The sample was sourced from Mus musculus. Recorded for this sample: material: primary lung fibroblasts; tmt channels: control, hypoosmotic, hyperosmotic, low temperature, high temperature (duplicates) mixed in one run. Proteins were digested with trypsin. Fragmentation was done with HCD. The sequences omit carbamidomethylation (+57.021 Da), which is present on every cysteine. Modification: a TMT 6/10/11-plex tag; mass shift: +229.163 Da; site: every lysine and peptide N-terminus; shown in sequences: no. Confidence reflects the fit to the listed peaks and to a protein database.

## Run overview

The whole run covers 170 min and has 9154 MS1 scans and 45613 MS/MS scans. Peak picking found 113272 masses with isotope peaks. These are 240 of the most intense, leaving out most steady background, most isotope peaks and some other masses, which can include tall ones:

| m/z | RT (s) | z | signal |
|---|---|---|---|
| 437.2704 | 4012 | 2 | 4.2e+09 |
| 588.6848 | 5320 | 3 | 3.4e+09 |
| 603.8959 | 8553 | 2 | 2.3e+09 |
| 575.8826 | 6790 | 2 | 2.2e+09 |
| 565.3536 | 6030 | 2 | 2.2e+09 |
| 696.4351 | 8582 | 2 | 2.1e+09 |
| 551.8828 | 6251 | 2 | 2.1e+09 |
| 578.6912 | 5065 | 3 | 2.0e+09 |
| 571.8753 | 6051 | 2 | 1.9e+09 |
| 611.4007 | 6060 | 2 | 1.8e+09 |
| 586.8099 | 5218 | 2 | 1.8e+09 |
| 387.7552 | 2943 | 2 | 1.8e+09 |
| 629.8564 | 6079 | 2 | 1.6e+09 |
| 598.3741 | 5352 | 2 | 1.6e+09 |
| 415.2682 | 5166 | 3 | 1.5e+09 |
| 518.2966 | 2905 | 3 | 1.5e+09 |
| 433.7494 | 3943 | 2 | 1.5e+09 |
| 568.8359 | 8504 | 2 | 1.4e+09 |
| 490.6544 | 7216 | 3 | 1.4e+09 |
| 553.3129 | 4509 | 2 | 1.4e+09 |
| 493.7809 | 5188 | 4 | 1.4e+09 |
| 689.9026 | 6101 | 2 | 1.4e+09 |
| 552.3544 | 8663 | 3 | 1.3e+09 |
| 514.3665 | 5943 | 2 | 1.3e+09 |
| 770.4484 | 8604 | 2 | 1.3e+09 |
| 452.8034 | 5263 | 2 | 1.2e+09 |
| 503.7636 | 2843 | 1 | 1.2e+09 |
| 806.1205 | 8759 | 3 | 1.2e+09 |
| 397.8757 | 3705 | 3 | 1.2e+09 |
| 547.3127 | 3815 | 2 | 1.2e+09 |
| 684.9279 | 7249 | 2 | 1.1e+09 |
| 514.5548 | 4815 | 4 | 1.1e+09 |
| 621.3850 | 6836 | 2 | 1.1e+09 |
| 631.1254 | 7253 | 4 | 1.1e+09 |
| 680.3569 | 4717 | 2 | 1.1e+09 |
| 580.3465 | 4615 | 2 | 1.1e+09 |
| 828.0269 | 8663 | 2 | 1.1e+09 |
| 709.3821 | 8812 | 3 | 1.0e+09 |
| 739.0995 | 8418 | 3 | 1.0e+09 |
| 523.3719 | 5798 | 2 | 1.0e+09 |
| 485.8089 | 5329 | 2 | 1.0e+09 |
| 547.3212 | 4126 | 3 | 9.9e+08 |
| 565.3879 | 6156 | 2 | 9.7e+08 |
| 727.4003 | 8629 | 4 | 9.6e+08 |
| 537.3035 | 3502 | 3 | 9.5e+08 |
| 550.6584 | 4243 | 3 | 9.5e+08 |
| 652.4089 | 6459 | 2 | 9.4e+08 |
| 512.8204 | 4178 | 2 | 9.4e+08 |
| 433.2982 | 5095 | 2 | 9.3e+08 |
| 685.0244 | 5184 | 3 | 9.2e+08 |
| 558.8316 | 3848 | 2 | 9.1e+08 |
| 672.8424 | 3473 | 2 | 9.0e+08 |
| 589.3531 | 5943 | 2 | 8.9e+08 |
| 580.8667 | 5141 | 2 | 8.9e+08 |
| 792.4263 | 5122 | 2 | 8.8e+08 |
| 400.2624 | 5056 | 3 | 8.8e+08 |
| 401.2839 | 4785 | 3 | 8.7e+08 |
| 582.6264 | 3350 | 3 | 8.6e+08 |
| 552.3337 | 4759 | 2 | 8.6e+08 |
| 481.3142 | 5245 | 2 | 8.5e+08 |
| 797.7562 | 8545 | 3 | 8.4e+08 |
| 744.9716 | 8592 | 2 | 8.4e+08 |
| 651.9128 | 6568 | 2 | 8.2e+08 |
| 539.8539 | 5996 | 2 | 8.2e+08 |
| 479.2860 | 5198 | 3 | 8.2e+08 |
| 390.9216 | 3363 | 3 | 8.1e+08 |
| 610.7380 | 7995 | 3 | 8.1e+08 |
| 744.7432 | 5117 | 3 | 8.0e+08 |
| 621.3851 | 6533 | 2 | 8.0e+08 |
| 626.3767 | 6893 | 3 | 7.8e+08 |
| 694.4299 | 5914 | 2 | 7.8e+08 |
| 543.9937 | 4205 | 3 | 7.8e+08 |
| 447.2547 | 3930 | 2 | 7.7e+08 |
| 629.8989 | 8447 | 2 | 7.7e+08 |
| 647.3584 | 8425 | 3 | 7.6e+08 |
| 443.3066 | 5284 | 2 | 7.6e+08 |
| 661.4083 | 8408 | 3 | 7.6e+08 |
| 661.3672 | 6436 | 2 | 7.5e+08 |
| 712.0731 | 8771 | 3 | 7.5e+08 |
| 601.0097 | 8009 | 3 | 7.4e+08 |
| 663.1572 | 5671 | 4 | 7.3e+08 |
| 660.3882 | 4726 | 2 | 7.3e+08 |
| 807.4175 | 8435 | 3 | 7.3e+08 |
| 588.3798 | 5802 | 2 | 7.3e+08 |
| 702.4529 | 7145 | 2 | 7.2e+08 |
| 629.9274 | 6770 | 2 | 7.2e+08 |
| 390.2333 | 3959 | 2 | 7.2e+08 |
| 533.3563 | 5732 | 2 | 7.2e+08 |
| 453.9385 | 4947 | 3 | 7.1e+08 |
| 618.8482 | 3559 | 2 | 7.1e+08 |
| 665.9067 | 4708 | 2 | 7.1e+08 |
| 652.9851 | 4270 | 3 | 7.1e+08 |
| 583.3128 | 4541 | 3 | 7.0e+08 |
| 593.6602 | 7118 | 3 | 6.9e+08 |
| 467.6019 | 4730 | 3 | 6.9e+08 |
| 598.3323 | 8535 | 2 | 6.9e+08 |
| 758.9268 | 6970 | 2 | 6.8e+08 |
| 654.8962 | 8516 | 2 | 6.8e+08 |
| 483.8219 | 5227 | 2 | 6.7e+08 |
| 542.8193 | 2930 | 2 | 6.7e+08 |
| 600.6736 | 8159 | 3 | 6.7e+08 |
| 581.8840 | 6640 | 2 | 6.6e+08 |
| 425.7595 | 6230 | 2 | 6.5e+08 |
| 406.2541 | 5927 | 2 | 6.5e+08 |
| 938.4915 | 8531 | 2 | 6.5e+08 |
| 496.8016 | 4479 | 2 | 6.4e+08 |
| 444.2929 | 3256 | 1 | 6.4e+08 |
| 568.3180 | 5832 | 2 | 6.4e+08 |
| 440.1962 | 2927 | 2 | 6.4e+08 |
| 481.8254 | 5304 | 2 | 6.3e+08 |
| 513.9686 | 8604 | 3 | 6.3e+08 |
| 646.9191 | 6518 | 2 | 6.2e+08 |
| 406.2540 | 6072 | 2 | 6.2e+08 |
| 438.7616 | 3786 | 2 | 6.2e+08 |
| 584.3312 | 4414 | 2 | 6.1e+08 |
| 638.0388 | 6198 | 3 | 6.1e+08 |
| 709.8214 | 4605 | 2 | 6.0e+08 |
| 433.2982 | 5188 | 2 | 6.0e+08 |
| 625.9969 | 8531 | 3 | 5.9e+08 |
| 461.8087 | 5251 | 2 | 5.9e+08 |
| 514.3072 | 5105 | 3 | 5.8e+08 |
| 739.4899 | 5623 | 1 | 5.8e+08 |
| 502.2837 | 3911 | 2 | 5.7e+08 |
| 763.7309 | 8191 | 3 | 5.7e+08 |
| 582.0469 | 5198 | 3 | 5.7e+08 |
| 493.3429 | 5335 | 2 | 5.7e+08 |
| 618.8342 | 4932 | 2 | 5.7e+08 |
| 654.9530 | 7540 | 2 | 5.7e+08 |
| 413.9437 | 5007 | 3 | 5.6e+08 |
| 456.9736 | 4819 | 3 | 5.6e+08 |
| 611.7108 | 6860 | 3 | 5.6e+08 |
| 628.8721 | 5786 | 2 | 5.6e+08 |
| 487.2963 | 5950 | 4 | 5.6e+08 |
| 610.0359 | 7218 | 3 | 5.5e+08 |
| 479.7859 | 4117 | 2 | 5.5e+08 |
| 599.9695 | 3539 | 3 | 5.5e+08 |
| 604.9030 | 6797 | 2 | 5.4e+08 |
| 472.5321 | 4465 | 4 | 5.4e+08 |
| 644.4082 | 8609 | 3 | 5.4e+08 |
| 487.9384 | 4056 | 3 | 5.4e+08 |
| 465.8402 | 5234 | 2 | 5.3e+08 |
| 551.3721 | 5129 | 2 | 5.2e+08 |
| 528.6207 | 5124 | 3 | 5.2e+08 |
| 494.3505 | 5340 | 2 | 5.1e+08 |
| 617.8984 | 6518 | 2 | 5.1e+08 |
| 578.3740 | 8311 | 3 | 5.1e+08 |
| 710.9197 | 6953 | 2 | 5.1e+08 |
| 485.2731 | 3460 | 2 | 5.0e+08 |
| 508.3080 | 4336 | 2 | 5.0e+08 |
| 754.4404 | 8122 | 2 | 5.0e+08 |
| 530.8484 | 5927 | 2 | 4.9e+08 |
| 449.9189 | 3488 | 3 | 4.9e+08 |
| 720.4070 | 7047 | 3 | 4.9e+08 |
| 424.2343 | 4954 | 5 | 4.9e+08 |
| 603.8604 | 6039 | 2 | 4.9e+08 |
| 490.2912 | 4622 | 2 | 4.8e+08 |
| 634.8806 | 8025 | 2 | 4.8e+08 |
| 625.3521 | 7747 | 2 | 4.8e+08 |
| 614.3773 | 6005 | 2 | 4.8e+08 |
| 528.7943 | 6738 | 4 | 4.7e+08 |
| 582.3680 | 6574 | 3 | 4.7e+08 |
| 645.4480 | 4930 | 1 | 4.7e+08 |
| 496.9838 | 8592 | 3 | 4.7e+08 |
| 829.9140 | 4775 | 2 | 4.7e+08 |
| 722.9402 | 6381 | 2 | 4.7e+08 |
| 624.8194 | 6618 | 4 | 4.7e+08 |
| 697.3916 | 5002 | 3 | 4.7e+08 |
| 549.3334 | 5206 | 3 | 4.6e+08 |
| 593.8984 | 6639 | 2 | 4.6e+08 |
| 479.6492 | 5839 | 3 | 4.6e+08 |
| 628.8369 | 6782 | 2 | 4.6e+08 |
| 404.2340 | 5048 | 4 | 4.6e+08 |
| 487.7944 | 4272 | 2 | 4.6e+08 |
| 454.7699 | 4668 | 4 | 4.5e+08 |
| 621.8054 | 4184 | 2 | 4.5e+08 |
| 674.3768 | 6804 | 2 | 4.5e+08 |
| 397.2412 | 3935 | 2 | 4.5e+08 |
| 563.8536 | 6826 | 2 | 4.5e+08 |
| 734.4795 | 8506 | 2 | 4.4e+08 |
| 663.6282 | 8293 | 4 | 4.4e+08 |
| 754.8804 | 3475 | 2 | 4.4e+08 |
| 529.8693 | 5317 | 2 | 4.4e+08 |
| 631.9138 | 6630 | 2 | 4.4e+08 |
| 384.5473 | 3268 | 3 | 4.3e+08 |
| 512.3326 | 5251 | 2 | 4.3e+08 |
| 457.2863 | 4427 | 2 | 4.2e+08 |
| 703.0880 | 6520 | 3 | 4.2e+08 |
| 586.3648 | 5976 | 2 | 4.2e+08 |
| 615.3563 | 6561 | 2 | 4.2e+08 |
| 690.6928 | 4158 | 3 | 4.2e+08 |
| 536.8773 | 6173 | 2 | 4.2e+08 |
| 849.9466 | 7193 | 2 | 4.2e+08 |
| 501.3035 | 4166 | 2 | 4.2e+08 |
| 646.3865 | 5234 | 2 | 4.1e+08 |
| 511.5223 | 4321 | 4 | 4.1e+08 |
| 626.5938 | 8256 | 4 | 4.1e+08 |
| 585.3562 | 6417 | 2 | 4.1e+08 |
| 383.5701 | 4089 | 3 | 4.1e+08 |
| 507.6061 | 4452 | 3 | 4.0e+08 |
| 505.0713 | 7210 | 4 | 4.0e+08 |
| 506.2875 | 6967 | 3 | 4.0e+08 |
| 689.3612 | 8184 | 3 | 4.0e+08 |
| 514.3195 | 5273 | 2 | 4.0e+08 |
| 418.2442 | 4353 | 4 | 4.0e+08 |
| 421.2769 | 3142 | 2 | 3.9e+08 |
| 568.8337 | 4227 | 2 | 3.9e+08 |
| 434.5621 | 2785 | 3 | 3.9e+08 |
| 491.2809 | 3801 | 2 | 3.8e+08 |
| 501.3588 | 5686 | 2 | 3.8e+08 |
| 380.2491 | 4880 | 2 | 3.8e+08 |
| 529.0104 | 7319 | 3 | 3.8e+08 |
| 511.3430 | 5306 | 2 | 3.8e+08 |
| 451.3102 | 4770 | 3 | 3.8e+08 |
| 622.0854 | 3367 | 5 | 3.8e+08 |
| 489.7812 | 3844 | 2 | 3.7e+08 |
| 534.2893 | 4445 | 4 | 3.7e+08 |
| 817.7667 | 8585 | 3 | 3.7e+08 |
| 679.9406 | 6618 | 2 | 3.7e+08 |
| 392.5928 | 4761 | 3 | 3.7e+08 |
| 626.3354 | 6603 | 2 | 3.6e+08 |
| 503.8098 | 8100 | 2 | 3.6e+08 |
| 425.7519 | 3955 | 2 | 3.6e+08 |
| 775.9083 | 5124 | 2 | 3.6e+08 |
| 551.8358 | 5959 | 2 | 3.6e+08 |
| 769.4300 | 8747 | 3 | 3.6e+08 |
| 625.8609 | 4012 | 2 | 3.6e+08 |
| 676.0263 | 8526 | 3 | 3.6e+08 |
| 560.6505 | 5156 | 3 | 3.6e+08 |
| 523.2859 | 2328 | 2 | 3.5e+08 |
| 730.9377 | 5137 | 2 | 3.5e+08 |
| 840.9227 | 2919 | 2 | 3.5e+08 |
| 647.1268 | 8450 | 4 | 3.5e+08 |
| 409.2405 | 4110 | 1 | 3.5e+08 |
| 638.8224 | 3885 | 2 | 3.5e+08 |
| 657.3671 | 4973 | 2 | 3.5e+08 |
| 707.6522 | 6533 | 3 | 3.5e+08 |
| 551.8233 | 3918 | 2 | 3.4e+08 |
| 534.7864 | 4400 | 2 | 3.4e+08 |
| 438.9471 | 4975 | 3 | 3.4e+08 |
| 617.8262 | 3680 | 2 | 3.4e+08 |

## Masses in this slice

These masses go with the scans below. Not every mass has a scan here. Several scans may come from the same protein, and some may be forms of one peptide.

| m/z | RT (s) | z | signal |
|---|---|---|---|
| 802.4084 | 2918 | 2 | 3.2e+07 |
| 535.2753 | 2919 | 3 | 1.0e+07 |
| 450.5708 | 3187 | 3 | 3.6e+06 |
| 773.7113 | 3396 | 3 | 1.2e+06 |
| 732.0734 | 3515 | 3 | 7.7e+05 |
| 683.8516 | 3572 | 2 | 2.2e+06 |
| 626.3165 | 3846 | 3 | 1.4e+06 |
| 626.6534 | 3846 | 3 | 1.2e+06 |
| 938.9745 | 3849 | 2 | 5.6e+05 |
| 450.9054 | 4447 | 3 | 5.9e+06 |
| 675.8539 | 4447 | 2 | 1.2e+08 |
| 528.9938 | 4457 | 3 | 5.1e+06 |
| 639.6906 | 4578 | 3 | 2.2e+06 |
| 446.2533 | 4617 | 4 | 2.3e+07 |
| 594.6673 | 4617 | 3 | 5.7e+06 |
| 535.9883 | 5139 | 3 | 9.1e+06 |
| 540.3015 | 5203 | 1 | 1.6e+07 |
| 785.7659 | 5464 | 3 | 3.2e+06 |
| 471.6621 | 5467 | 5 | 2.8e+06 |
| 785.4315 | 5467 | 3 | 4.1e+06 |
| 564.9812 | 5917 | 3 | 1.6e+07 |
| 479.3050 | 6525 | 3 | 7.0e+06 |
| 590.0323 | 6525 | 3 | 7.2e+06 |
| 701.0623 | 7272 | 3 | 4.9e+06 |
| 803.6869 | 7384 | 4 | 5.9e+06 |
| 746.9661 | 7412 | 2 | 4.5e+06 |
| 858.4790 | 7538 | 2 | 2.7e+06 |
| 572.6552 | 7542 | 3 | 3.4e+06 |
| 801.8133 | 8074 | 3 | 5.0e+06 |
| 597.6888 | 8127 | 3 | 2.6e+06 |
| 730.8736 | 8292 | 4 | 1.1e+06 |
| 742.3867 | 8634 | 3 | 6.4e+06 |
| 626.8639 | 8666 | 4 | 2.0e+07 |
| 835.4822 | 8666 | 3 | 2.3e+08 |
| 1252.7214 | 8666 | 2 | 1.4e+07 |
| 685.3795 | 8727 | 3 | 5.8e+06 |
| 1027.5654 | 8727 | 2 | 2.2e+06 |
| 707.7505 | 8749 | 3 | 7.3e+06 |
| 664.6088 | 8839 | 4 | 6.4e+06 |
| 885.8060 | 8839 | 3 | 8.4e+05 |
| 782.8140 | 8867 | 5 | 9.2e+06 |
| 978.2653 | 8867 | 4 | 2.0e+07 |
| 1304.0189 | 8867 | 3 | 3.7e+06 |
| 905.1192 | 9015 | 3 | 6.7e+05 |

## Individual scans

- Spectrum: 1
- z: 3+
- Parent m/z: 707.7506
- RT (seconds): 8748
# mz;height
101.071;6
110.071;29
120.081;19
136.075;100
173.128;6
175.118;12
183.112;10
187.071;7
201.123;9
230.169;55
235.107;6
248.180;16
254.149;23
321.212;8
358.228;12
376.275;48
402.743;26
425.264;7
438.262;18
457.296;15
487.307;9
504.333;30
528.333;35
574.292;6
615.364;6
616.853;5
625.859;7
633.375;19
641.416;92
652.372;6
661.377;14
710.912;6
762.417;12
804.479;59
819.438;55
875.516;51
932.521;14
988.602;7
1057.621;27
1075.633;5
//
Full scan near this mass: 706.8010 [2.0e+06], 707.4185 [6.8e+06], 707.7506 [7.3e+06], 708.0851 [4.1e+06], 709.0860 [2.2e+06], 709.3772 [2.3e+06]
Hits:
1. QVALYALSLLGEEQK as its M+1 isotope, 99%
Ions assigned:
- imm. Y, 136.075
- b4, 641.416
- b5, 804.479
- intact tag, 230.169
- y5, 819.438
- b6, 875.516
- y1, 376.275
- b3, 528.333
- y2, 504.333
- b8-H2O, 1057.621
- y3, 633.375
- b2, 457.296
- y6, 932.521
- y4, 762.417
- b1, 358.228
- internal LS-H2O, 183.112
- internal LS, 201.123
- y2-NH3, 487.307
- internal GE, 187.071
- b7, 988.602
- internal LS-CO, 173.128
- internal YA, 235.107
- imm. Q, 101.071
- y3-H2O, 615.364
- b8, 1075.633

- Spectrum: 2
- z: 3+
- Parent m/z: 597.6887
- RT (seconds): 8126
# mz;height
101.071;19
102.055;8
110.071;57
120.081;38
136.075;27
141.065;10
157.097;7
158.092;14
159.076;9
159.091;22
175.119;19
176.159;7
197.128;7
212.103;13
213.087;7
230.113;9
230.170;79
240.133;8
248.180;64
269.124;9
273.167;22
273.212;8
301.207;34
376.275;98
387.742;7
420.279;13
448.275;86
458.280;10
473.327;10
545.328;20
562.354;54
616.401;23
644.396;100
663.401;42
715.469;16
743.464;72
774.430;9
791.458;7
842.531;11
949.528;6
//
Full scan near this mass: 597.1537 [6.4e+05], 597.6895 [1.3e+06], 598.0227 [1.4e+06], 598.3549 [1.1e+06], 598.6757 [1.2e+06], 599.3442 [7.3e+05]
Hits:
1. AFPVVVGTQTWK, 99%
Ions assigned:
- b4, 644.396
- y1, 376.275
- b2, 448.275
- intact tag, 230.170
- b5, 743.464
- y2, 562.354
- y3, 663.401
- imm. F, 120.081
- b1, 301.207
- a4, 616.401
- y2-NH3++, 273.167
- imm. W, 159.091
- b3, 545.328
- imm. Q, 101.071
- a5, 715.469
- internal TQ-H2O, 212.103
- a2, 420.279
- b6, 842.531
- internal GT-H2O, 141.065
- internal TQ, 230.113
- internal GT, 159.076
- y4-NH3, 774.430
- a1, 273.212
- y4, 791.458
- internal PV, 197.128
- internal VG, 157.097
- y6, 949.528

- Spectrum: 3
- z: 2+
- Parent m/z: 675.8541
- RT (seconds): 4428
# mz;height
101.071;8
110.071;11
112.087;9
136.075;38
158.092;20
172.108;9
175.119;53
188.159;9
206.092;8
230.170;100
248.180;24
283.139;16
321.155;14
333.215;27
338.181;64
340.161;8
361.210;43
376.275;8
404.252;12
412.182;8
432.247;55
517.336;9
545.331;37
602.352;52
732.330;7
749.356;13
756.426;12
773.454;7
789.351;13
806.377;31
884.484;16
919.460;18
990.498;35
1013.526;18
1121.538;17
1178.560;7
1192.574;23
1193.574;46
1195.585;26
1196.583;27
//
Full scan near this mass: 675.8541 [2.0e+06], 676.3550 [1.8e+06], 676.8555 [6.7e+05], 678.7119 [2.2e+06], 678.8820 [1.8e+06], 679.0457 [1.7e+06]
Hits:
1. MALGPGQEYR, 99%
Ions assigned:
- intact tag, 230.170
- y2, 338.181
- b2, 432.247
- y1, 175.119
- b4, 602.352
- b1, 361.210
- imm. Y, 136.075
- b3, 545.331
- y9, 990.498
- y7, 806.377
- a1, 333.215
- y1-NH3, 158.092
- y8, 919.460
- b8, 1013.526
- internal PGQ, 283.139
- b7, 884.484
- y2-NH3, 321.155
- y7-NH3, 789.351
- y6, 749.356
- a2, 404.252
- b6, 756.426
- imm. R-NH3, 112.087
- a3, 517.336
- internal PGQE, 412.182
- imm. Q, 101.071
- internal GPGQ, 340.161
- y6-NH3, 732.330

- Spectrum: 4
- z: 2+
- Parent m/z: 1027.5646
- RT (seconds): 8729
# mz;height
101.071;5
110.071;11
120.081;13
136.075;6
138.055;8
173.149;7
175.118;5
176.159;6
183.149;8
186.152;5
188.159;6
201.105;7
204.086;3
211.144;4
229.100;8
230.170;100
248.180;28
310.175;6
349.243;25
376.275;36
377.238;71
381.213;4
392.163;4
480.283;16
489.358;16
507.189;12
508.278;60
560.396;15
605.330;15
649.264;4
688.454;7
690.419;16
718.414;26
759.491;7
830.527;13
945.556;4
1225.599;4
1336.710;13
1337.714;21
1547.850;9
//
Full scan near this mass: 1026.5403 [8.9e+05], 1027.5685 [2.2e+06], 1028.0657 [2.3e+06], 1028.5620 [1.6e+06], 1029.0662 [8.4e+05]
Hits:
1. FMPIPMYDAAQALK, 99%
Ions assigned:
- intact tag, 230.170
- b1, 377.238
- b2, 508.278
- y1, 376.275
- b4, 718.414
- a1, 349.243
- y10 isotope, 1337.714
- y2, 489.358
- a4, 690.419
- a2, 480.283
- b3, 605.330
- y3, 560.396
- imm. F, 120.081
- y10, 1336.710
- y6, 830.527
- internal PMYD, 507.189
- internal PI-CO, 183.149
- internal MP, 229.100
- y4, 688.454
- y5, 759.491
- internal MP-CO, 201.105
- imm. Y, 136.075
- imm. Q, 101.071
- internal PI, 211.144
- y7, 945.556
- internal PMYDAA, 649.264
- internal PMY, 392.163

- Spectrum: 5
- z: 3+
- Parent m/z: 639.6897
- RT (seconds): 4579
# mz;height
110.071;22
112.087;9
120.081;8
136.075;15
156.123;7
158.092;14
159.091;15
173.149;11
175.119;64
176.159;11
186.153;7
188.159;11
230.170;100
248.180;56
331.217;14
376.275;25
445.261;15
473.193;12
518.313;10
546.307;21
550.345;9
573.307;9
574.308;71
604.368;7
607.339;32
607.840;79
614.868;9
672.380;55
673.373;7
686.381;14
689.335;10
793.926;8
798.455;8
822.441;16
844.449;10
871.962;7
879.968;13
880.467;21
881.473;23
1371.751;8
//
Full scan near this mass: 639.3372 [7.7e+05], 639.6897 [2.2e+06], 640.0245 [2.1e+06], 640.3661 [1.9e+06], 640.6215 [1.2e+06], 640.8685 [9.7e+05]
Hits:
1. TNTPVKEDWNVR, 99%
Ions assigned:
- intact tag, 230.170
- y4, 574.308
- y1, 175.119
- b8++, 672.380
- b3, 546.307
- b10++, 822.441
- imm. W, 159.091
- b2, 445.261
- b1, 331.217
- y9++, 686.381
- y1-NH3, 158.092
- y5, 689.335
- a3, 518.313
- b7++, 614.868
- imm. R-NH3, 112.087
- b6++, 550.345
- internal PVKED, 798.455
- y9, 1371.751
- y11++, 793.926

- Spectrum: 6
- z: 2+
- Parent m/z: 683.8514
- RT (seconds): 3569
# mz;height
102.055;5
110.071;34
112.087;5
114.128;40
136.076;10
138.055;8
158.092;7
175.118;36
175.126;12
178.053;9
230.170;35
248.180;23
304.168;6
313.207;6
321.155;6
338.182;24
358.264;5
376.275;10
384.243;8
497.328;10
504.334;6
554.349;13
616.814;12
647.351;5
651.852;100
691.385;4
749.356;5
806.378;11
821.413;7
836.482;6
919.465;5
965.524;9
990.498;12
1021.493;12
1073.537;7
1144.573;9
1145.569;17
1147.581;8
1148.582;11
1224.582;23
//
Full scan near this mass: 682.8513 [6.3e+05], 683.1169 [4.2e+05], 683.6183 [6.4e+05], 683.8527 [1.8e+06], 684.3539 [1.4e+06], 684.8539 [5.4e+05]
Against scan 3, this peptide measures about 15.99 Da heavier. Shared peaks include that scan's y1, y2, y6, y7, y8 and y9.
Hits:
1. M(ox)ALGPGQEYR, 99%
Ions assigned:
- parent-CH4SO++, 651.852
- y1, 175.118
- intact tag, 230.170
- y2, 338.182
- b4-CH4SO, 554.349
- y9, 990.498
- y7, 806.378
- imm. Y, 136.076
- b3-CH4SO, 497.328
- b8-CH4SO, 965.524
- b2-CH4SO, 384.243
- y1-NH3, 158.092
- b7-CH4SO, 836.482
- y2-NH3, 321.155
- imm. E, 102.055
- y8, 919.465
- y6, 749.356
- imm. R-NH3, 112.087

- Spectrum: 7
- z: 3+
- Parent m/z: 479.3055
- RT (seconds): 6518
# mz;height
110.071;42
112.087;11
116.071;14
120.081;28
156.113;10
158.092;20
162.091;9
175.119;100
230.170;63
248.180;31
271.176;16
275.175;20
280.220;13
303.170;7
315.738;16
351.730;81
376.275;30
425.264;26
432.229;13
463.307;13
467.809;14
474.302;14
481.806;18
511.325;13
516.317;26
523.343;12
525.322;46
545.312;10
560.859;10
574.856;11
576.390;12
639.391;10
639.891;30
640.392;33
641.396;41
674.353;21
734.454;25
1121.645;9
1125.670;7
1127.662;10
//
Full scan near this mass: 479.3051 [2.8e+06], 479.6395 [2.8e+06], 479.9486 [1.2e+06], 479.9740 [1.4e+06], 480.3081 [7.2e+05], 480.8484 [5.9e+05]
Hits:
1. KDFISVLR, 99%
Ions assigned:
- y1, 175.119
- b2++, 351.730
- intact tag, 230.170
- b5++, 525.322
- imm. F, 120.081
- b5-H2O++, 516.317
- b3++, 425.264
- y6, 734.454
- y1-NH3, 158.092
- b4++, 481.806
- y2-NH3, 271.176
- y4, 474.302
- imm. R-NH3, 112.087
- b6++, 574.856

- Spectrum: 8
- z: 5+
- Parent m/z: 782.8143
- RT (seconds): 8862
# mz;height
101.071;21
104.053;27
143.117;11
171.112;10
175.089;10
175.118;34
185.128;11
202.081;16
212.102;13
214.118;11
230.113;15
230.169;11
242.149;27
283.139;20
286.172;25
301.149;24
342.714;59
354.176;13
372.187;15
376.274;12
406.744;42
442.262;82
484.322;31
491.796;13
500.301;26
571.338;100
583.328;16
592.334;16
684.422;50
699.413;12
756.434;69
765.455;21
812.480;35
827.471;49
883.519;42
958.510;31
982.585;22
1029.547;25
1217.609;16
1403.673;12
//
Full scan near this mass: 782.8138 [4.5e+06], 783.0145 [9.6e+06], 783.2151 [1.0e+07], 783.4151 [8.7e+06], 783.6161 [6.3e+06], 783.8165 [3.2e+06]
Hits:
1. AQAALQAVNSVQSGNLALAASAAAVDAGMAMAGQSPVLR, 90%
Ions assigned:
- b4, 571.338
- y7, 756.434
- b5, 684.422
- y8, 827.471
- b7, 883.519
- b6, 812.480
- y1, 175.118
- y4, 484.322
- y9, 958.510
- internal LQ, 242.149
- imm. M, 104.053
- b3, 500.301
- y10, 1029.547
- internal VNS, 301.149
- b8, 982.585
- imm. Q, 101.071
- internal VNS-H2O, 283.139
- internal NS, 202.081
- y12, 1217.609
- internal AAS, 230.113
- internal AVNS, 372.187
- internal AAS-H2O, 212.102
- y14, 1403.673
- y6, 699.413
- internal VN, 214.118
- intact tag, 230.169
- internal AV-CO, 143.117
- internal AL, 185.128
- internal AV, 171.112

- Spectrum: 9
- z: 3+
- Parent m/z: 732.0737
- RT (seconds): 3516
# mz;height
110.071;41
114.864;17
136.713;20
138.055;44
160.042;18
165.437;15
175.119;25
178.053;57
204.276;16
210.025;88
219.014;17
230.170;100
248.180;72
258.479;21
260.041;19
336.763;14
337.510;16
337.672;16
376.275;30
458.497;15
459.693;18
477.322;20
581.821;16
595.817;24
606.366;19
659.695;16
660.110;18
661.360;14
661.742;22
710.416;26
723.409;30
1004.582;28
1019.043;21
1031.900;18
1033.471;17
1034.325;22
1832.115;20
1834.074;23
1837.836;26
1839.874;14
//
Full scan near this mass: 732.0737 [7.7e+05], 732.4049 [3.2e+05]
Hits:
1. EESEKEPTTVETK, 90%
Ions assigned:
- intact tag, 230.170
- y1, 376.275
- y7, 1004.582
- b6++, 595.817
- y2, 477.322
- y3, 606.366

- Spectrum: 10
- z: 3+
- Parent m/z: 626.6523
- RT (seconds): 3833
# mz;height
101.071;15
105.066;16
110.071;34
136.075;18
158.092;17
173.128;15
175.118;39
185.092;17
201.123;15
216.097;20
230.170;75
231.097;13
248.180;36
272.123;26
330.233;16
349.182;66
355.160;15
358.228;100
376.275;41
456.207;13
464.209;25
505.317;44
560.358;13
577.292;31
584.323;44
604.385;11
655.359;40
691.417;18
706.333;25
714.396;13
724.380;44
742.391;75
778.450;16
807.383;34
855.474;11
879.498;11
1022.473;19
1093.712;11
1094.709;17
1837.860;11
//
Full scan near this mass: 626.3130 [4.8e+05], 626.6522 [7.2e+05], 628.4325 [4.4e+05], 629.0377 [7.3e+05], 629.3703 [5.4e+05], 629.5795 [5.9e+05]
Hits:
1. QPEASISQTEIDSSR as its M+1 isotope, 99%
Ions assigned:
- b1, 358.228
- intact tag, 230.170
- b5, 742.391
- y3, 349.182
- b3, 584.323
- b5-H2O, 724.380
- b4, 655.359
- y1, 175.118
- y7, 807.383
- y5, 577.292
- y4, 464.209
- y6, 706.333
- internal SQ, 216.097
- y9, 1022.473
- y1-NH3, 158.092
- a1, 330.233
- imm. Q, 101.071
- internal SI, 201.123
- internal SI-CO, 173.128
- a5, 714.396
- internal TE, 231.097
- b6, 855.474

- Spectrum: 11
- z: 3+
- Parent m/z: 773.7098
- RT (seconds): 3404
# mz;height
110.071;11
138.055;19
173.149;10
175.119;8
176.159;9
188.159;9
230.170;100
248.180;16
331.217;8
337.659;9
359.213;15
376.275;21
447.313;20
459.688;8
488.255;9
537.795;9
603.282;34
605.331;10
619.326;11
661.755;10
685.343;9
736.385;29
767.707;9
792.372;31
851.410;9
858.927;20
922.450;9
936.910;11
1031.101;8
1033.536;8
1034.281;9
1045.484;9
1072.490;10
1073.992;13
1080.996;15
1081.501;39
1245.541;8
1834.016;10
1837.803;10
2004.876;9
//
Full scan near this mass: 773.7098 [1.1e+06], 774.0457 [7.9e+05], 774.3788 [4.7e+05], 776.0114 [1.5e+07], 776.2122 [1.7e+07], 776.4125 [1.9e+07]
Hits:
1. EEDNKYCADCEAK, 99%
Ions assigned:
- intact tag, 230.170
- b3, 603.282
- b9++, 792.372
- y4, 736.385
- y1, 376.275
- y2, 447.313
- y10++, 858.927
- b1, 359.213
- b11++, 936.910
- b6++, 619.326
- b5++, 537.795
- y5, 851.410
- y6, 922.450
- b2, 488.255
- parent-H2O+++, 767.707
- y8, 1245.541
- a1, 331.217

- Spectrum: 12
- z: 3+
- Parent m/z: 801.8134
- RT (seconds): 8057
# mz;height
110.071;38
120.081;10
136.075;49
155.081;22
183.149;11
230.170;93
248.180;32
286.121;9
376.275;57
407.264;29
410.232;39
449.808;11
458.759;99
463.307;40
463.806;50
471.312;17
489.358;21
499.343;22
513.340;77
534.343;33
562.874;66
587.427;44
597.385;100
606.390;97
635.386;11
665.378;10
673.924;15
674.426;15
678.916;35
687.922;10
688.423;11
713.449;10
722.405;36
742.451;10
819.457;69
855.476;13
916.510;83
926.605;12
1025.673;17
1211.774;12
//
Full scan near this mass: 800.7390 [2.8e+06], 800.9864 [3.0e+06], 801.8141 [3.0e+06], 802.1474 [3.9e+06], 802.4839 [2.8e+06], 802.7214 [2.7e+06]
Hits:
1. KPELVVSYLPPGMASK, 99%
Ions assigned:
- b7-H2O++, 597.385
- y7++, 458.759
- b7++, 606.390
- intact tag, 230.170
- y7, 916.510
- b5++, 513.340
- y6, 819.457
- b6++, 562.874
- y1, 376.275
- b4++, 463.806
- imm. Y, 136.075
- b1, 587.427
- y2, 463.307
- y6++, 410.232
- y5, 722.405
- b8-H2O++, 678.916
- y3, 534.343
- b3++, 407.264
- internal PG, 155.081
- b5, 1025.673
- b4, 926.605
- b7, 1211.774
- b8++ isotope, 688.423
- b8++, 687.922
- y4, 665.378
- internal PGM, 286.121

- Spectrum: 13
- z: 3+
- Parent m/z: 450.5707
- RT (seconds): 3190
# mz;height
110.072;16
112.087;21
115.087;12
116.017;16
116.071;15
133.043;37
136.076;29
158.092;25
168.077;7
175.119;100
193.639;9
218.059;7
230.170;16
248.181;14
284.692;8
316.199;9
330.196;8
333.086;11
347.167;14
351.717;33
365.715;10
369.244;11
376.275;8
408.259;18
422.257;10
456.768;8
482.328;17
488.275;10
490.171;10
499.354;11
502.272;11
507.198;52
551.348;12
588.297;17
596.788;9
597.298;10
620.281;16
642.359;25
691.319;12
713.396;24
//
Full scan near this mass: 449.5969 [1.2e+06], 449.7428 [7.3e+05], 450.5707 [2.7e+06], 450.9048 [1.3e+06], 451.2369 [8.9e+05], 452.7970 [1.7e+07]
Hits:
1. RLCAICGDR, 99%
Ions assigned:
- y1, 175.119
- y4, 507.198
- imm. C(cam), 133.043
- y1-NH3, 158.092
- b3-NH3, 642.359
- b4-NH3, 713.396
- imm. R-NH3, 112.087
- b2-NH3, 482.328
- b8++, 588.297
- y5, 620.281
- intact tag, 230.170
- y3, 347.167
- y6, 691.319
- internal CGD, 333.086
- b2, 499.354
- b6++, 502.272
- b5++, 422.257
- y4-NH3, 490.171
- b4++, 365.715
- b1++, 193.639
- b3++, 330.196
- internal CG, 218.059

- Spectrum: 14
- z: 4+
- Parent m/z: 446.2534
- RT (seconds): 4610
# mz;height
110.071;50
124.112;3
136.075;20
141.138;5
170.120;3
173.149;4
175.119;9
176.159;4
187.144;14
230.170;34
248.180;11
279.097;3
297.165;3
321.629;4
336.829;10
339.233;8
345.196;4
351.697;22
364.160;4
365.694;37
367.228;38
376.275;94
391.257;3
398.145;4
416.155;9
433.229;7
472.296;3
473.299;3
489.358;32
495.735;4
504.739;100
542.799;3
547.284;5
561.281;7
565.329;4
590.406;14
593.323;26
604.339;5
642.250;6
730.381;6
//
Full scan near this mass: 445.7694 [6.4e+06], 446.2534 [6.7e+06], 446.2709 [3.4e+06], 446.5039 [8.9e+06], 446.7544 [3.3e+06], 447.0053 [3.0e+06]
Hits:
1. HPEHYDLATLK, 99%
Ions assigned:
- b6++, 504.739
- y1, 376.275
- imm. H, 110.071
- b1, 367.228
- b4++, 365.694
- intact tag, 230.170
- y2, 489.358
- b3, 593.323
- imm. Y, 136.075
- y3, 590.406
- b6+++, 336.829
- internal HYD, 416.155
- a1, 339.233
- b7++, 561.281
- b4, 730.381
- internal PEHYD, 642.250
- internal PEH, 364.160
- b6-H2O++, 495.735
- a3, 565.329
- b3++, 297.165
- internal YD, 279.097

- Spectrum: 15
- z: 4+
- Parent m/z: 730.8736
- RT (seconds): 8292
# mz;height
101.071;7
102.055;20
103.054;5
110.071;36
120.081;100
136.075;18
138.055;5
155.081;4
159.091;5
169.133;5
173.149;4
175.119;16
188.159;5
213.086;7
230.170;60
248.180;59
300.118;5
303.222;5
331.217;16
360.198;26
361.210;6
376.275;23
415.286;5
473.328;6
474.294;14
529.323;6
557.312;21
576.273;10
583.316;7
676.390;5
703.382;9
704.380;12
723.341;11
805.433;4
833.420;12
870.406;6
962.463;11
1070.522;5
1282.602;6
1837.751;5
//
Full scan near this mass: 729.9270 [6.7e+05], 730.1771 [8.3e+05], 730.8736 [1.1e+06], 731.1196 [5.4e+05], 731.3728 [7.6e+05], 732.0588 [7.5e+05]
Hits:
1. TPEFEEFNGKPDSLFFTDGQR as its M+1 isotope, 75%
2. TPEFEEFN(deam)GKPDSLFFTDGQR, 15%
Ions assigned for the leading candidate:
- imm. F, 120.081
- intact tag, 230.170
- y3, 360.198
- b3, 557.312
- imm. E, 102.055
- b1, 331.217
- y1, 175.119
- b4, 704.380
- b5, 833.420
- y6, 723.341
- b6, 962.463
- y5, 576.273
- imm. Q, 101.071
- internal PD, 213.086
- y7, 870.406
- y11, 1282.602
- internal GK, 415.286
- y9, 1070.522
- internal PDS, 300.118
- a1, 303.222
- a5, 805.433

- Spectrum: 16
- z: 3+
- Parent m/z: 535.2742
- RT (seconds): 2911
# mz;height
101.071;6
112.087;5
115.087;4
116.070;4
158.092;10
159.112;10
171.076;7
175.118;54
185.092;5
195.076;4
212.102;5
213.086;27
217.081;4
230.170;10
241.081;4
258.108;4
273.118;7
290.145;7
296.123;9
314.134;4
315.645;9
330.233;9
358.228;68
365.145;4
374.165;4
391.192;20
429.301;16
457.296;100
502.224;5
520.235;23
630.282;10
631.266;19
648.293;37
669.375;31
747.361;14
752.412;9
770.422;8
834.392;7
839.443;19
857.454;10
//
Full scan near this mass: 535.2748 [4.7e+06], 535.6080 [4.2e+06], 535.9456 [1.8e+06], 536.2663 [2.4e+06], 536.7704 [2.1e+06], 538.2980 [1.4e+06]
Hits:
1. QVPDTSVQETDR, 99%
Ions assigned:
- b2, 457.296
- b1, 358.228
- y1, 175.118
- y5, 648.293
- b4, 669.375
- internal PD, 213.086
- y4, 520.235
- y3, 391.192
- y5-NH3, 631.266
- b6-H2O, 839.443
- a2, 429.301
- y6, 747.361
- intact tag, 230.170
- y5-H2O, 630.282
- y1-NH3, 158.092
- b6, 857.454
- internal PDT-H2O, 296.123
- y5-H2O++, 315.645
- a1, 330.233
- b5-H2O, 752.412
- b5, 770.422
- y7, 834.392
- y2-NH3, 273.118
- y2, 290.145
- imm. Q, 101.071
- imm. R-NH3, 112.087
- y4-H2O, 502.224
- internal PD-CO, 185.092
- internal QE, 258.108
- internal DT, 217.081
- y3-NH3, 374.165
- internal PDT, 314.134

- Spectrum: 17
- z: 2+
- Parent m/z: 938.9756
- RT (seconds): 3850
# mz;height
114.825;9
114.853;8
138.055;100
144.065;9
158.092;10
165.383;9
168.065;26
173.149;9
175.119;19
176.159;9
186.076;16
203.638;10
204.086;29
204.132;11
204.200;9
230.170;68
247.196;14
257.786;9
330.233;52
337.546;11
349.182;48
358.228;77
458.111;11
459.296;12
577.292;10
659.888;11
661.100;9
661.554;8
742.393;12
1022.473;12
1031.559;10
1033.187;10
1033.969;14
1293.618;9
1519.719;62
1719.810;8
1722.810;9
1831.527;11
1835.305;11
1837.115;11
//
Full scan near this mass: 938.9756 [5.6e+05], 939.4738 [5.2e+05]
Hits:
1. QPEASISQTEIDSSR, 99%
Ions assigned:
- b1, 358.228
- intact tag, 230.170
- y14, 1519.719
- a1, 330.233
- y3, 349.182
- y1, 175.119
- b5, 742.393
- y9, 1022.473
- y5, 577.292
- y1-NH3, 158.092
- y12, 1293.618

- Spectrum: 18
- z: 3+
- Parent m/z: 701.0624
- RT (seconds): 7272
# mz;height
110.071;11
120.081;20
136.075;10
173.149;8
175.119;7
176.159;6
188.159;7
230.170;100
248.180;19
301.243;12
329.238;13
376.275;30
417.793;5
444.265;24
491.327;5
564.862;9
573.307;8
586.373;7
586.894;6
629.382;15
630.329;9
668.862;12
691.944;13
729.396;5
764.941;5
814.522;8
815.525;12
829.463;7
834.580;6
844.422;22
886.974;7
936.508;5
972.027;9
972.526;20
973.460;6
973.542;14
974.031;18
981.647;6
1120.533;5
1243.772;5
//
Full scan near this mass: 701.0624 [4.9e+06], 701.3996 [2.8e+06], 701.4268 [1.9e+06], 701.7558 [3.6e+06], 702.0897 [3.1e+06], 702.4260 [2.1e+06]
Hits:
1. VDEGVDEFFTKK, 99%
Ions assigned:
- intact tag, 230.170
- y1, 376.275
- b2, 444.265
- b6, 844.422
- imm. F, 120.081
- y6++, 629.382
- b1, 329.238
- a1, 301.243
- b4, 630.329
- y5++, 564.862
- b3, 573.307
- y10++, 829.463
- y11++, 886.974
- y3, 834.580
- y4, 981.647
- b7, 973.460
- b8, 1120.533
- y3++, 417.793
- y4++, 491.327
- y9++, 764.941
- b5, 729.396

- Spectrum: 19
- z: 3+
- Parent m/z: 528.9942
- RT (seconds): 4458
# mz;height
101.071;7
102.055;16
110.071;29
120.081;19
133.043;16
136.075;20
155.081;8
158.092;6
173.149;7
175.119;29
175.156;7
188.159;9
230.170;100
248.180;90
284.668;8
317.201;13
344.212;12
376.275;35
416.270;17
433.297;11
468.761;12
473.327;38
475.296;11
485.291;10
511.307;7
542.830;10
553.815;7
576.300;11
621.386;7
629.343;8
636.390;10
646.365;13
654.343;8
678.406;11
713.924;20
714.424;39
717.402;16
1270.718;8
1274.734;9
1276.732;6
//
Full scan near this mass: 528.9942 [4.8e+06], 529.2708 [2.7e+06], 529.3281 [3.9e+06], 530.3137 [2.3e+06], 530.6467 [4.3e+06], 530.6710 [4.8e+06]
Hits:
1. NFTKYPK, 99%
Ions assigned:
- intact tag, 230.170
- y2, 473.327
- y1, 376.275
- imm. Y, 136.075
- imm. F, 120.081
- b1, 344.212
- b4++, 475.296
- y3, 636.390
- y6++, 621.386

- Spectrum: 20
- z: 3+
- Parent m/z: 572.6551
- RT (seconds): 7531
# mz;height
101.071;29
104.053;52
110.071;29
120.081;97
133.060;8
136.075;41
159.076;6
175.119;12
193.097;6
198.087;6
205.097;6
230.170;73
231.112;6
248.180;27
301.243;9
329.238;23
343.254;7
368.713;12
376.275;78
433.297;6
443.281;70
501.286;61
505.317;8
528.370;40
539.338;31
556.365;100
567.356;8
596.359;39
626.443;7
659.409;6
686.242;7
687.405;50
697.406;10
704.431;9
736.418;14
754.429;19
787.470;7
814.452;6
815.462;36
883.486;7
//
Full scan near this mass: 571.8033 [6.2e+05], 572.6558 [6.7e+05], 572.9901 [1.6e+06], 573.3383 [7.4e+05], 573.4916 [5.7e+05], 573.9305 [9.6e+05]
Hits:
1. VNIMQFGTGYK, 99%
Ions assigned:
- b3, 556.365
- imm. F, 120.081
- y1, 376.275
- intact tag, 230.170
- b2, 443.281
- imm. M, 104.053
- b4, 687.405
- imm. Y, 136.075
- a3, 528.370
- y3, 596.359
- b5, 815.462
- y2, 539.338
- imm. Q, 101.071
- b1, 329.238
- y5, 754.429
- y5-H2O, 736.418
- y5-H2O++, 368.713
- y4, 697.406
- a1, 301.243
- y6-H2O, 883.486
- a5, 787.470
- internal FG, 205.097
- a4, 659.409
- internal GT, 159.076

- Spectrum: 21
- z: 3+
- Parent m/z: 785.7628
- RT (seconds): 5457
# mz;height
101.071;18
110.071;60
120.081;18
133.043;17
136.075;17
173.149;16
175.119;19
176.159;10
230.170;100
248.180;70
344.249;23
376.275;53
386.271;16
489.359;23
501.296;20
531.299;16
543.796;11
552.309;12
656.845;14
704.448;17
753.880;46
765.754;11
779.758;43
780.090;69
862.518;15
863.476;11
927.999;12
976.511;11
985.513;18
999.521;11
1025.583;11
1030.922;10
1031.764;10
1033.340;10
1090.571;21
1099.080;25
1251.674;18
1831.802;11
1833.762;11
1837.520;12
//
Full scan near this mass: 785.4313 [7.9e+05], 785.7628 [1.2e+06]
Hits:
1. RDELGFRPEYSASQLK as its M+1 isotope, 99%
Ions assigned:
- intact tag, 230.170
- parent-NH3+++ isotope, 780.090
- y1, 376.275
- parent-NH3+++, 779.758
- y2, 489.359
- b2, 501.296
- y9, 1251.674
- imm. Q, 101.071
- imm. F, 120.081
- imm. Y, 136.075
- y4, 704.448
- b1, 386.271
- y6, 862.518
- b9-NH3++, 656.845
- b7++, 552.309
- y7, 1025.583
- b7-NH3++, 543.796

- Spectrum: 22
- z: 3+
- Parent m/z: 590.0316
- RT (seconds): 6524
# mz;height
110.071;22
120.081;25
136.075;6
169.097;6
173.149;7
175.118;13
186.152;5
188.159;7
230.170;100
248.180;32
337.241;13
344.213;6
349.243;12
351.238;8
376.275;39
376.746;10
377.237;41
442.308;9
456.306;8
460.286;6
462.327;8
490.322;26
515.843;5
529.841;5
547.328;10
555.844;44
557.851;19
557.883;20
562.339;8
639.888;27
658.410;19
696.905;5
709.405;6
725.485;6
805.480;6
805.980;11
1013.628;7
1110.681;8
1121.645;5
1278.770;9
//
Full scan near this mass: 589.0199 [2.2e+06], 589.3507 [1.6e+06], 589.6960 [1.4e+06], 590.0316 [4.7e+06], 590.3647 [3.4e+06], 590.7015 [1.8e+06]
Hits:
1. FIPAPPSSPLRK, 90%
Ions assigned:
- intact tag, 230.170
- y8++, 555.844
- b1, 377.237
- y1, 376.275
- y10++, 639.888
- b2, 490.322
- imm. F, 120.081
- b4, 658.410
- a1, 349.243
- y8-NH3++, 547.328
- y10, 1278.770
- a2, 462.327
- y8, 1110.681
- y7, 1013.628
- internal PA, 169.097
- y4-NH3, 725.485
- b11++, 696.905

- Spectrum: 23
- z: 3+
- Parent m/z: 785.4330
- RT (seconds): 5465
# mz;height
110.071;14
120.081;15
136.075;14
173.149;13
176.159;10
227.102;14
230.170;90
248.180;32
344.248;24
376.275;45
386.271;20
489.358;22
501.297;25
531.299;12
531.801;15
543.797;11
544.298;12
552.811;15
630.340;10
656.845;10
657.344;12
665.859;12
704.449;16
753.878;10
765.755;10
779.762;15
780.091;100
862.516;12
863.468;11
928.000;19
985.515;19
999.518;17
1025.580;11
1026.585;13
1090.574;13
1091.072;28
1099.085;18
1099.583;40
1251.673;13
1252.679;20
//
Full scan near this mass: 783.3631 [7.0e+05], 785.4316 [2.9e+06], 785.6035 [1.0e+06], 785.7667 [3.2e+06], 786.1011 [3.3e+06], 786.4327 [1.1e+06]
Hits:
1. RDELGFRPEYSASQLK, 99%
Ions assigned:
- intact tag, 230.170
- y1, 376.275
- b2, 501.297
- y2, 489.358
- b1, 386.271
- y9 isotope, 1252.679
- y4, 704.449
- parent-NH3+++, 779.762
- imm. F, 120.081
- imm. Y, 136.075
- y9, 1251.673
- y7 isotope, 1026.585
- y6, 862.516
- b9-NH3++ isotope, 657.344
- b7-NH3++ isotope, 544.298
- b7-NH3++, 543.797
- y7, 1025.580
- b3, 630.340
- b9-NH3++, 656.845

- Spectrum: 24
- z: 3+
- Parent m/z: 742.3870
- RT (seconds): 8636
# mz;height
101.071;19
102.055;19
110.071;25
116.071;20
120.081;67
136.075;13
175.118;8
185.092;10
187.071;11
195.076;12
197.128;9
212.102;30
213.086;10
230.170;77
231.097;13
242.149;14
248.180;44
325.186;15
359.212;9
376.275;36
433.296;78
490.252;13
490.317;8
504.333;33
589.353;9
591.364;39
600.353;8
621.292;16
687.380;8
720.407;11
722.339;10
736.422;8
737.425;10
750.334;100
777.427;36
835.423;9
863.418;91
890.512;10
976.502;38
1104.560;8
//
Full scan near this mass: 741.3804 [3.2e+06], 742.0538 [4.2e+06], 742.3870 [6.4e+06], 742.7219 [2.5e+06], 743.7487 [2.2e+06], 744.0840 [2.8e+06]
Hits:
1. EMMEILQTELGESAGK as its M+1 isotope, 95%
Ions assigned:
- b4, 750.334
- b5, 863.418
- y2, 433.296
- intact tag, 230.170
- y4, 591.364
- b6, 976.502
- y1, 376.275
- y6, 777.427
- y3, 504.333
- imm. E, 102.055
- imm. Q, 101.071
- b3, 621.292
- internal LQ, 242.149
- b2, 490.252
- internal TE, 231.097
- y5, 720.407
- internal GE, 187.071
- internal TE-H2O, 213.086
- y7, 890.512
- a4, 722.339
- b1, 359.212
- a5, 835.423
- b7, 1104.560

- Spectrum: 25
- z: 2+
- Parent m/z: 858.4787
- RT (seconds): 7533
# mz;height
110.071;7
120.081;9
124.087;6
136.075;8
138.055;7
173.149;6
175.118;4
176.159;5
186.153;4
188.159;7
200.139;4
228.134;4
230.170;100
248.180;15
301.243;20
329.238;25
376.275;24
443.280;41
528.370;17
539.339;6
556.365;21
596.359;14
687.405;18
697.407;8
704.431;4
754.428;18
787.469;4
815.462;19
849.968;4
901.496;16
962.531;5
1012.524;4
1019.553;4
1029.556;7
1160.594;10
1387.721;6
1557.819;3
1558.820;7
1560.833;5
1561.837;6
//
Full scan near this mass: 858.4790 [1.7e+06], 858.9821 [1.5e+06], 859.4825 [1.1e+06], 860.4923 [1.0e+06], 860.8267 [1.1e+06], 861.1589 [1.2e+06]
Same neutral mass as scan 20, at another charge and at about the same time. Recurring here: scan 20's b3, b4, b5, y1, y2, y3, y4 and y5.
Hits:
1. VNIMQFGTGYK, 99%
Ions assigned:
- intact tag, 230.170
- b2, 443.280
- b1, 329.238
- y1, 376.275
- b3, 556.365
- a1, 301.243
- b5, 815.462
- y5, 754.428
- b4, 687.405
- a3, 528.370
- y6, 901.496
- y3, 596.359
- y8, 1160.594
- imm. F, 120.081
- y4, 697.407
- imm. Y, 136.075
- y7, 1029.556
- y2, 539.339
- y10, 1387.721
- b6, 962.531
- y7-NH3, 1012.524
- b7, 1019.553
- internal NI, 228.134
- internal NI-CO, 200.139
- a5, 787.469
- parent-NH3++, 849.968

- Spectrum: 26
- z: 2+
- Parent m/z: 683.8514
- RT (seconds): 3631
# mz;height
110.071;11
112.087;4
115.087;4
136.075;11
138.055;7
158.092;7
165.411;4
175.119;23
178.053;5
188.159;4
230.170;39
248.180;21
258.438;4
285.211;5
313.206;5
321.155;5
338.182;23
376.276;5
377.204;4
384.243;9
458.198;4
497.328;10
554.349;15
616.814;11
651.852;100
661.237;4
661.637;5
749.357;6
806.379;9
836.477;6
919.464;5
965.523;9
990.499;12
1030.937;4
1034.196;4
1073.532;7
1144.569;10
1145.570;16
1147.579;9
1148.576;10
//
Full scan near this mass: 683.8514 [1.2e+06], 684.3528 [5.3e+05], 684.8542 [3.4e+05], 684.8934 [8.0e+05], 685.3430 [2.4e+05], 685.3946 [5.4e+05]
The same precursor as scan 6. Recurring here: that scan's y1, y2, y6, y7, y8 and y9.
Hits:
1. M(ox)ALGPGQEYR, 99%
Ions assigned:
- parent-CH4SO++, 651.852
- intact tag, 230.170
- y2, 338.182
- y1, 175.119
- b4-CH4SO, 554.349
- y9, 990.499
- imm. Y, 136.075
- b3-CH4SO, 497.328
- y7, 806.379
- b8-CH4SO, 965.523
- b2-CH4SO, 384.243
- y1-NH3, 158.092
- b7-CH4SO, 836.477
- y6, 749.357
- y8, 919.464
- y2-NH3, 321.155
- imm. R-NH3, 112.087
- b1, 377.204

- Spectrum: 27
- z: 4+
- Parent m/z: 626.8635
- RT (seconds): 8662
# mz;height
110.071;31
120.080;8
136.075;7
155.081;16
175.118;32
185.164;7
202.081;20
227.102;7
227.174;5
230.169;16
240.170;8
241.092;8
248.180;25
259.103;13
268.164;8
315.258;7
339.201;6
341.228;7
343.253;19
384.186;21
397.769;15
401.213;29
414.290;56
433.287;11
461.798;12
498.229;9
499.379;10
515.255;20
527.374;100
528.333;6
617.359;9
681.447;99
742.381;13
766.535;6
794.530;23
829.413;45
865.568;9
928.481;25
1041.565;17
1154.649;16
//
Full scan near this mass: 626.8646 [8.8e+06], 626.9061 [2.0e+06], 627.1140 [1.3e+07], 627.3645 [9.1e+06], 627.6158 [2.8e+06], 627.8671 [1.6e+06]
Hits:
1. IAIPGLAGAGNSVLLVSNLNPER, 99%
Ions assigned:
- b3, 527.374
- b5, 681.447
- b2, 414.290
- y7, 829.413
- y1, 175.118
- y3, 401.213
- y8, 928.481
- b6, 794.530
- y3-NH3, 384.186
- internal NS, 202.081
- y4, 515.255
- b1, 343.253
- y9, 1041.565
- intact tag, 230.169
- y10, 1154.649
- internal PG, 155.081
- y6, 742.381
- internal GNS, 259.103
- a3, 499.379
- y4-NH3, 498.229
- b7, 865.568
- internal GNS-H2O, 241.092
- internal IPG, 268.164
- internal PE, 227.102
- a1, 315.258
- a6, 766.535
- internal AIPG, 339.201
- internal LL, 227.174

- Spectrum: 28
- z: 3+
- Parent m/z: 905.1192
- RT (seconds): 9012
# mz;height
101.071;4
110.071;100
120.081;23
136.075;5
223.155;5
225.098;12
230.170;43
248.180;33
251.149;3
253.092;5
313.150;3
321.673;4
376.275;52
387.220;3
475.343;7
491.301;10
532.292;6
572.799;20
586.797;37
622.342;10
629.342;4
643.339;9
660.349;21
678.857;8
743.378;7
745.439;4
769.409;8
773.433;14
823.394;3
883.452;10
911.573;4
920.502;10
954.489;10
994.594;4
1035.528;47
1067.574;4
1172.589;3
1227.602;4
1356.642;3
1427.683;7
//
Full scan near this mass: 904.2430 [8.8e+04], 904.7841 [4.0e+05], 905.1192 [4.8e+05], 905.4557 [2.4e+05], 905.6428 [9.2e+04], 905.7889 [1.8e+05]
Hits:
1. GSGTQLFDHIAECLANFMDK as its M+1 isotope, 99%
Ions assigned:
- imm. H, 110.071
- y1, 376.275
- b8, 1035.528
- intact tag, 230.170
- b9++, 586.797
- imm. F, 120.081
- b5, 660.349
- b6, 773.433
- internal DH-CO, 225.098
- y6, 954.489
- b7, 920.502
- y2, 491.301
- y3, 622.342
- y5, 883.452
- b10++, 643.339
- b11++, 678.857
- y4, 769.409
- b12++, 743.378
- y10, 1427.683
- b4, 532.292
- internal HI-CO, 223.155
- internal DH, 253.092
- y8, 1227.602
- imm. Q, 101.071
- y7, 1067.574
- a6, 745.439
- internal HI, 251.149
- b9, 1172.589
- b13++, 823.394
- y9, 1356.642

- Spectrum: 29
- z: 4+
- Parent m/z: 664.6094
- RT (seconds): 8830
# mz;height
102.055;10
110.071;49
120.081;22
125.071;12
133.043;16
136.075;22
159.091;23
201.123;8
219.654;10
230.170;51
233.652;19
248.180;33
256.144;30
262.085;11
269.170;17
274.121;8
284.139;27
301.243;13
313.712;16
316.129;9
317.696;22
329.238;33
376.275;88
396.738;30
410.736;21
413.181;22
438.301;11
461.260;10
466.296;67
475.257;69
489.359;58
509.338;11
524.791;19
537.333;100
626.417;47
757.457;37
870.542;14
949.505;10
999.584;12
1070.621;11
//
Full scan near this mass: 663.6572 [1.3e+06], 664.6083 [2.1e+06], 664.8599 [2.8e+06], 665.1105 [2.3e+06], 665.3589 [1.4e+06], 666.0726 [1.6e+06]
Hits:
1. VHAPWEVLCTYAEIMHIK, 99%
Ions assigned:
- b3, 537.333
- y1, 376.275
- b6++, 475.257
- b2, 466.296
- y2, 489.359
- intact tag, 230.170
- imm. H, 110.071
- y3, 626.417
- y4, 757.457
- b1, 329.238
- internal PW-CO, 256.144
- internal PW, 284.139
- imm. W, 159.091
- imm. Y, 136.075
- internal PWE, 413.181
- b4++, 317.696
- b5++, 410.736
- b2++, 233.652
- b7++, 524.791
- b3++, 269.170
- y3++, 313.712
- imm. C(cam), 133.043
- y5, 870.542
- a1, 301.243
- y6, 999.584
- a2, 438.301
- y7, 1070.621
- a3, 509.338
- internal CT, 262.085
- b6, 949.505
- imm. E, 102.055
- internal WE, 316.129
- internal LC, 274.121

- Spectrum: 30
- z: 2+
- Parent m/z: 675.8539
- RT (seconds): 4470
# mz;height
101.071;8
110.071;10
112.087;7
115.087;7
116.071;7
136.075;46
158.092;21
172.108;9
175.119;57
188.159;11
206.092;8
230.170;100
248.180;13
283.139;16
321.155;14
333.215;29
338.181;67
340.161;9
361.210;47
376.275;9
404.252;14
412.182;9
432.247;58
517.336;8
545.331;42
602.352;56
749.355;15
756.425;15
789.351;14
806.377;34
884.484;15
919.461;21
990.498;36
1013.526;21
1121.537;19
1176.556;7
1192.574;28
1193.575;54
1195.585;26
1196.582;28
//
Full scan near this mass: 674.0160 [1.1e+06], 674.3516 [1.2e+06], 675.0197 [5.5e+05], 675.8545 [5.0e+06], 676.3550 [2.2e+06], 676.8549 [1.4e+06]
Same precursor as scan 3. The peaks in common include scan 3's b7, b8, y1, y2, y6, y7, y8 and y9.
Hits:
1. MALGPGQEYR, 99%
Ions assigned:
- intact tag, 230.170
- y2, 338.181
- b2, 432.247
- y1, 175.119
- b4, 602.352
- b1, 361.210
- imm. Y, 136.075
- b3, 545.331
- y9, 990.498
- y7, 806.377
- a1, 333.215
- y1-NH3, 158.092
- y8, 919.461
- b8, 1013.526
- internal PGQ, 283.139
- b7, 884.484
- y6, 749.355
- b6, 756.425
- y7-NH3, 789.351
- a2, 404.252
- y2-NH3, 321.155
- internal GPGQ, 340.161
- internal PGQE, 412.182
- imm. Q, 101.071
- a3, 517.336
- imm. R-NH3, 112.087

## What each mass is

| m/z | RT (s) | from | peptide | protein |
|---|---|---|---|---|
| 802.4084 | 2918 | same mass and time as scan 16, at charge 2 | QVPDTSVQETDR | Emc4 |
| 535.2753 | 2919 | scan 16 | QVPDTSVQETDR | Emc4 |
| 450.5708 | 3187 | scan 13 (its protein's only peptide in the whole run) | RLCAICGDR | Rxrb (rests on one peptide) |
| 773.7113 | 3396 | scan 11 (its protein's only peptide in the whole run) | EEDNKYCADCEAK | Smap1 (rests on one peptide) |
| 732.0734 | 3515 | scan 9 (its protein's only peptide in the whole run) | EESEKEPTTVETK | Mkrn1 (rests on one peptide) |
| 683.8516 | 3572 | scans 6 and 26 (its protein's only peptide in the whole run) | M(ox)ALGPGQEYR | Ca9 (rests on one peptide) |
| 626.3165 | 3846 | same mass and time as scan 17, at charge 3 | QPEASISQTEIDSSR | Parp4 |
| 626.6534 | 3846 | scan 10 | QPEASISQTEIDSSR as its M+1 isotope | Parp4 |
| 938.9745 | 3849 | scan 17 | QPEASISQTEIDSSR | Parp4 |
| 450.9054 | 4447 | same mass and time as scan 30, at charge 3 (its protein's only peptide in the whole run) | MALGPGQEYR | Ca9 (rests on one peptide) |
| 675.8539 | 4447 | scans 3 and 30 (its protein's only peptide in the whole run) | MALGPGQEYR | Ca9 (rests on one peptide) |
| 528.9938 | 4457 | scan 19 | NFTKYPK | Parp1 |
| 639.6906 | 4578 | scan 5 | TNTPVKEDWNVR | Gtf2i |
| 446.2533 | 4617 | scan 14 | HPEHYDLATLK | Gtf2i |
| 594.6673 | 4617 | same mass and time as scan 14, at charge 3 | HPEHYDLATLK | Gtf2i |
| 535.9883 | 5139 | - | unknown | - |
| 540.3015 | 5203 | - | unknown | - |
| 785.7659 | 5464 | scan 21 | RDELGFRPEYSASQLK as its M+1 isotope | Parp1 |
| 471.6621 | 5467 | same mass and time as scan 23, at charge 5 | RDELGFRPEYSASQLK | Parp1 |
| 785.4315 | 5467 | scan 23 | RDELGFRPEYSASQLK | Parp1 |
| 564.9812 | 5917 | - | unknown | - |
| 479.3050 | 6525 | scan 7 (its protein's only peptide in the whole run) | KDFISVLR | Rrp15 (rests on one peptide) |
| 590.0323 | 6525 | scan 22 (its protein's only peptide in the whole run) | FIPAPPSSPLRK | Cnot10 (rests on one peptide) |
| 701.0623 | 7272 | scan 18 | VDEGVDEFFTKK | Carmil1 |
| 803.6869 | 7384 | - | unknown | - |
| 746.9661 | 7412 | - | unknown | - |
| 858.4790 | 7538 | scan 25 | VNIMQFGTGYK | Parp4 |
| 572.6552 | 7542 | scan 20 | VNIMQFGTGYK | Parp4 |
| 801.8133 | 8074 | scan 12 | KPELVVSYLPPGMASK | Gtf2i |
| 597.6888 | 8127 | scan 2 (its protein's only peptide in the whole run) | AFPVVVGTQTWK | Fbxw17 (rests on one peptide) |
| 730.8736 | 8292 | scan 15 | TPEFEEFNGKPDSLFFTDGQR as its M+1 isotope (uncertain) | Ano6 |
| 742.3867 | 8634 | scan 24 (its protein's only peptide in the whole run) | EMMEILQTELGESAGK as its M+1 isotope | Gcc2 (rests on one peptide) |
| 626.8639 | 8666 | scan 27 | IAIPGLAGAGNSVLLVSNLNPER | Ptbp1 |
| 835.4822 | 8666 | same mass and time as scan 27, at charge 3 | IAIPGLAGAGNSVLLVSNLNPER | Ptbp1 |
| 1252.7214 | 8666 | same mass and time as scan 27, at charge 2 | IAIPGLAGAGNSVLLVSNLNPER | Ptbp1 |
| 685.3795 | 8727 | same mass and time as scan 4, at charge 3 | FMPIPMYDAAQALK | Carmil1 |
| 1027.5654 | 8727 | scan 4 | FMPIPMYDAAQALK | Carmil1 |
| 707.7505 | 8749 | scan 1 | QVALYALSLLGEEQK as its M+1 isotope | Parp4 |
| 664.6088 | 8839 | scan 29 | VHAPWEVLCTYAEIMHIK | Ano6 |
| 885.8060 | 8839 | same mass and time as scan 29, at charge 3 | VHAPWEVLCTYAEIMHIK | Ano6 |
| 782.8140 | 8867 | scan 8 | AQAALQAVNSVQSGNLALAASAAAVDAGMAMAGQSPVLR | Ptbp1 |
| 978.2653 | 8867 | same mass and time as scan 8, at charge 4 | AQAALQAVNSVQSGNLALAASAAAVDAGMAMAGQSPVLR | Ptbp1 |
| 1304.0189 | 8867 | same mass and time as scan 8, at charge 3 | AQAALQAVNSVQSGNLALAASAAAVDAGMAMAGQSPVLR | Ptbp1 |
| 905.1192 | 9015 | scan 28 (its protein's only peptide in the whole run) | GSGTQLFDHIAECLANFMDK as its M+1 isotope | Hk2 (rests on one peptide) |

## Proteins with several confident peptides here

- Scans 1, 10, 17, 20 and 25: 3 peptides of Protein mono-ADP-ribosyltransferase PARP4 (Parp4, E9PYK3). These scans cover residues 890-915 and 1208-1222 of its 1969 residues.
- Scans 4 and 18: 2 peptides of F-actin-uncapping protein LRRC16A (Carmil1, Q6EDY6). These scans cover residues 635-648 and 1026-1037 of its 1374 residues.
- Scans 5, 12 and 14: 3 peptides of General transcription factor II-I (Gtf2i, Q9ESZ8). These scans cover residues 161-171, 556-567 and 645-660 of its 998 residues.
- Scans 8 and 27: 2 peptides of Polypyrimidine tract-binding protein 1 (Ptbp1, P17225). These scans cover residues 146-184 and 350-372 of its 555 residues.
- Scans 15 and 29: 2 peptides of Anoctamin-6 (Ano6, Q6P9J9). These scans cover residues 49-69 and 128-145 of its 911 residues.
- Scans 19, 21 and 23: 2 peptides of Poly [ADP-ribose] polymerase 1 (Parp1, P11103). These scans cover residues 167-182 and 629-635 of its 1013 residues.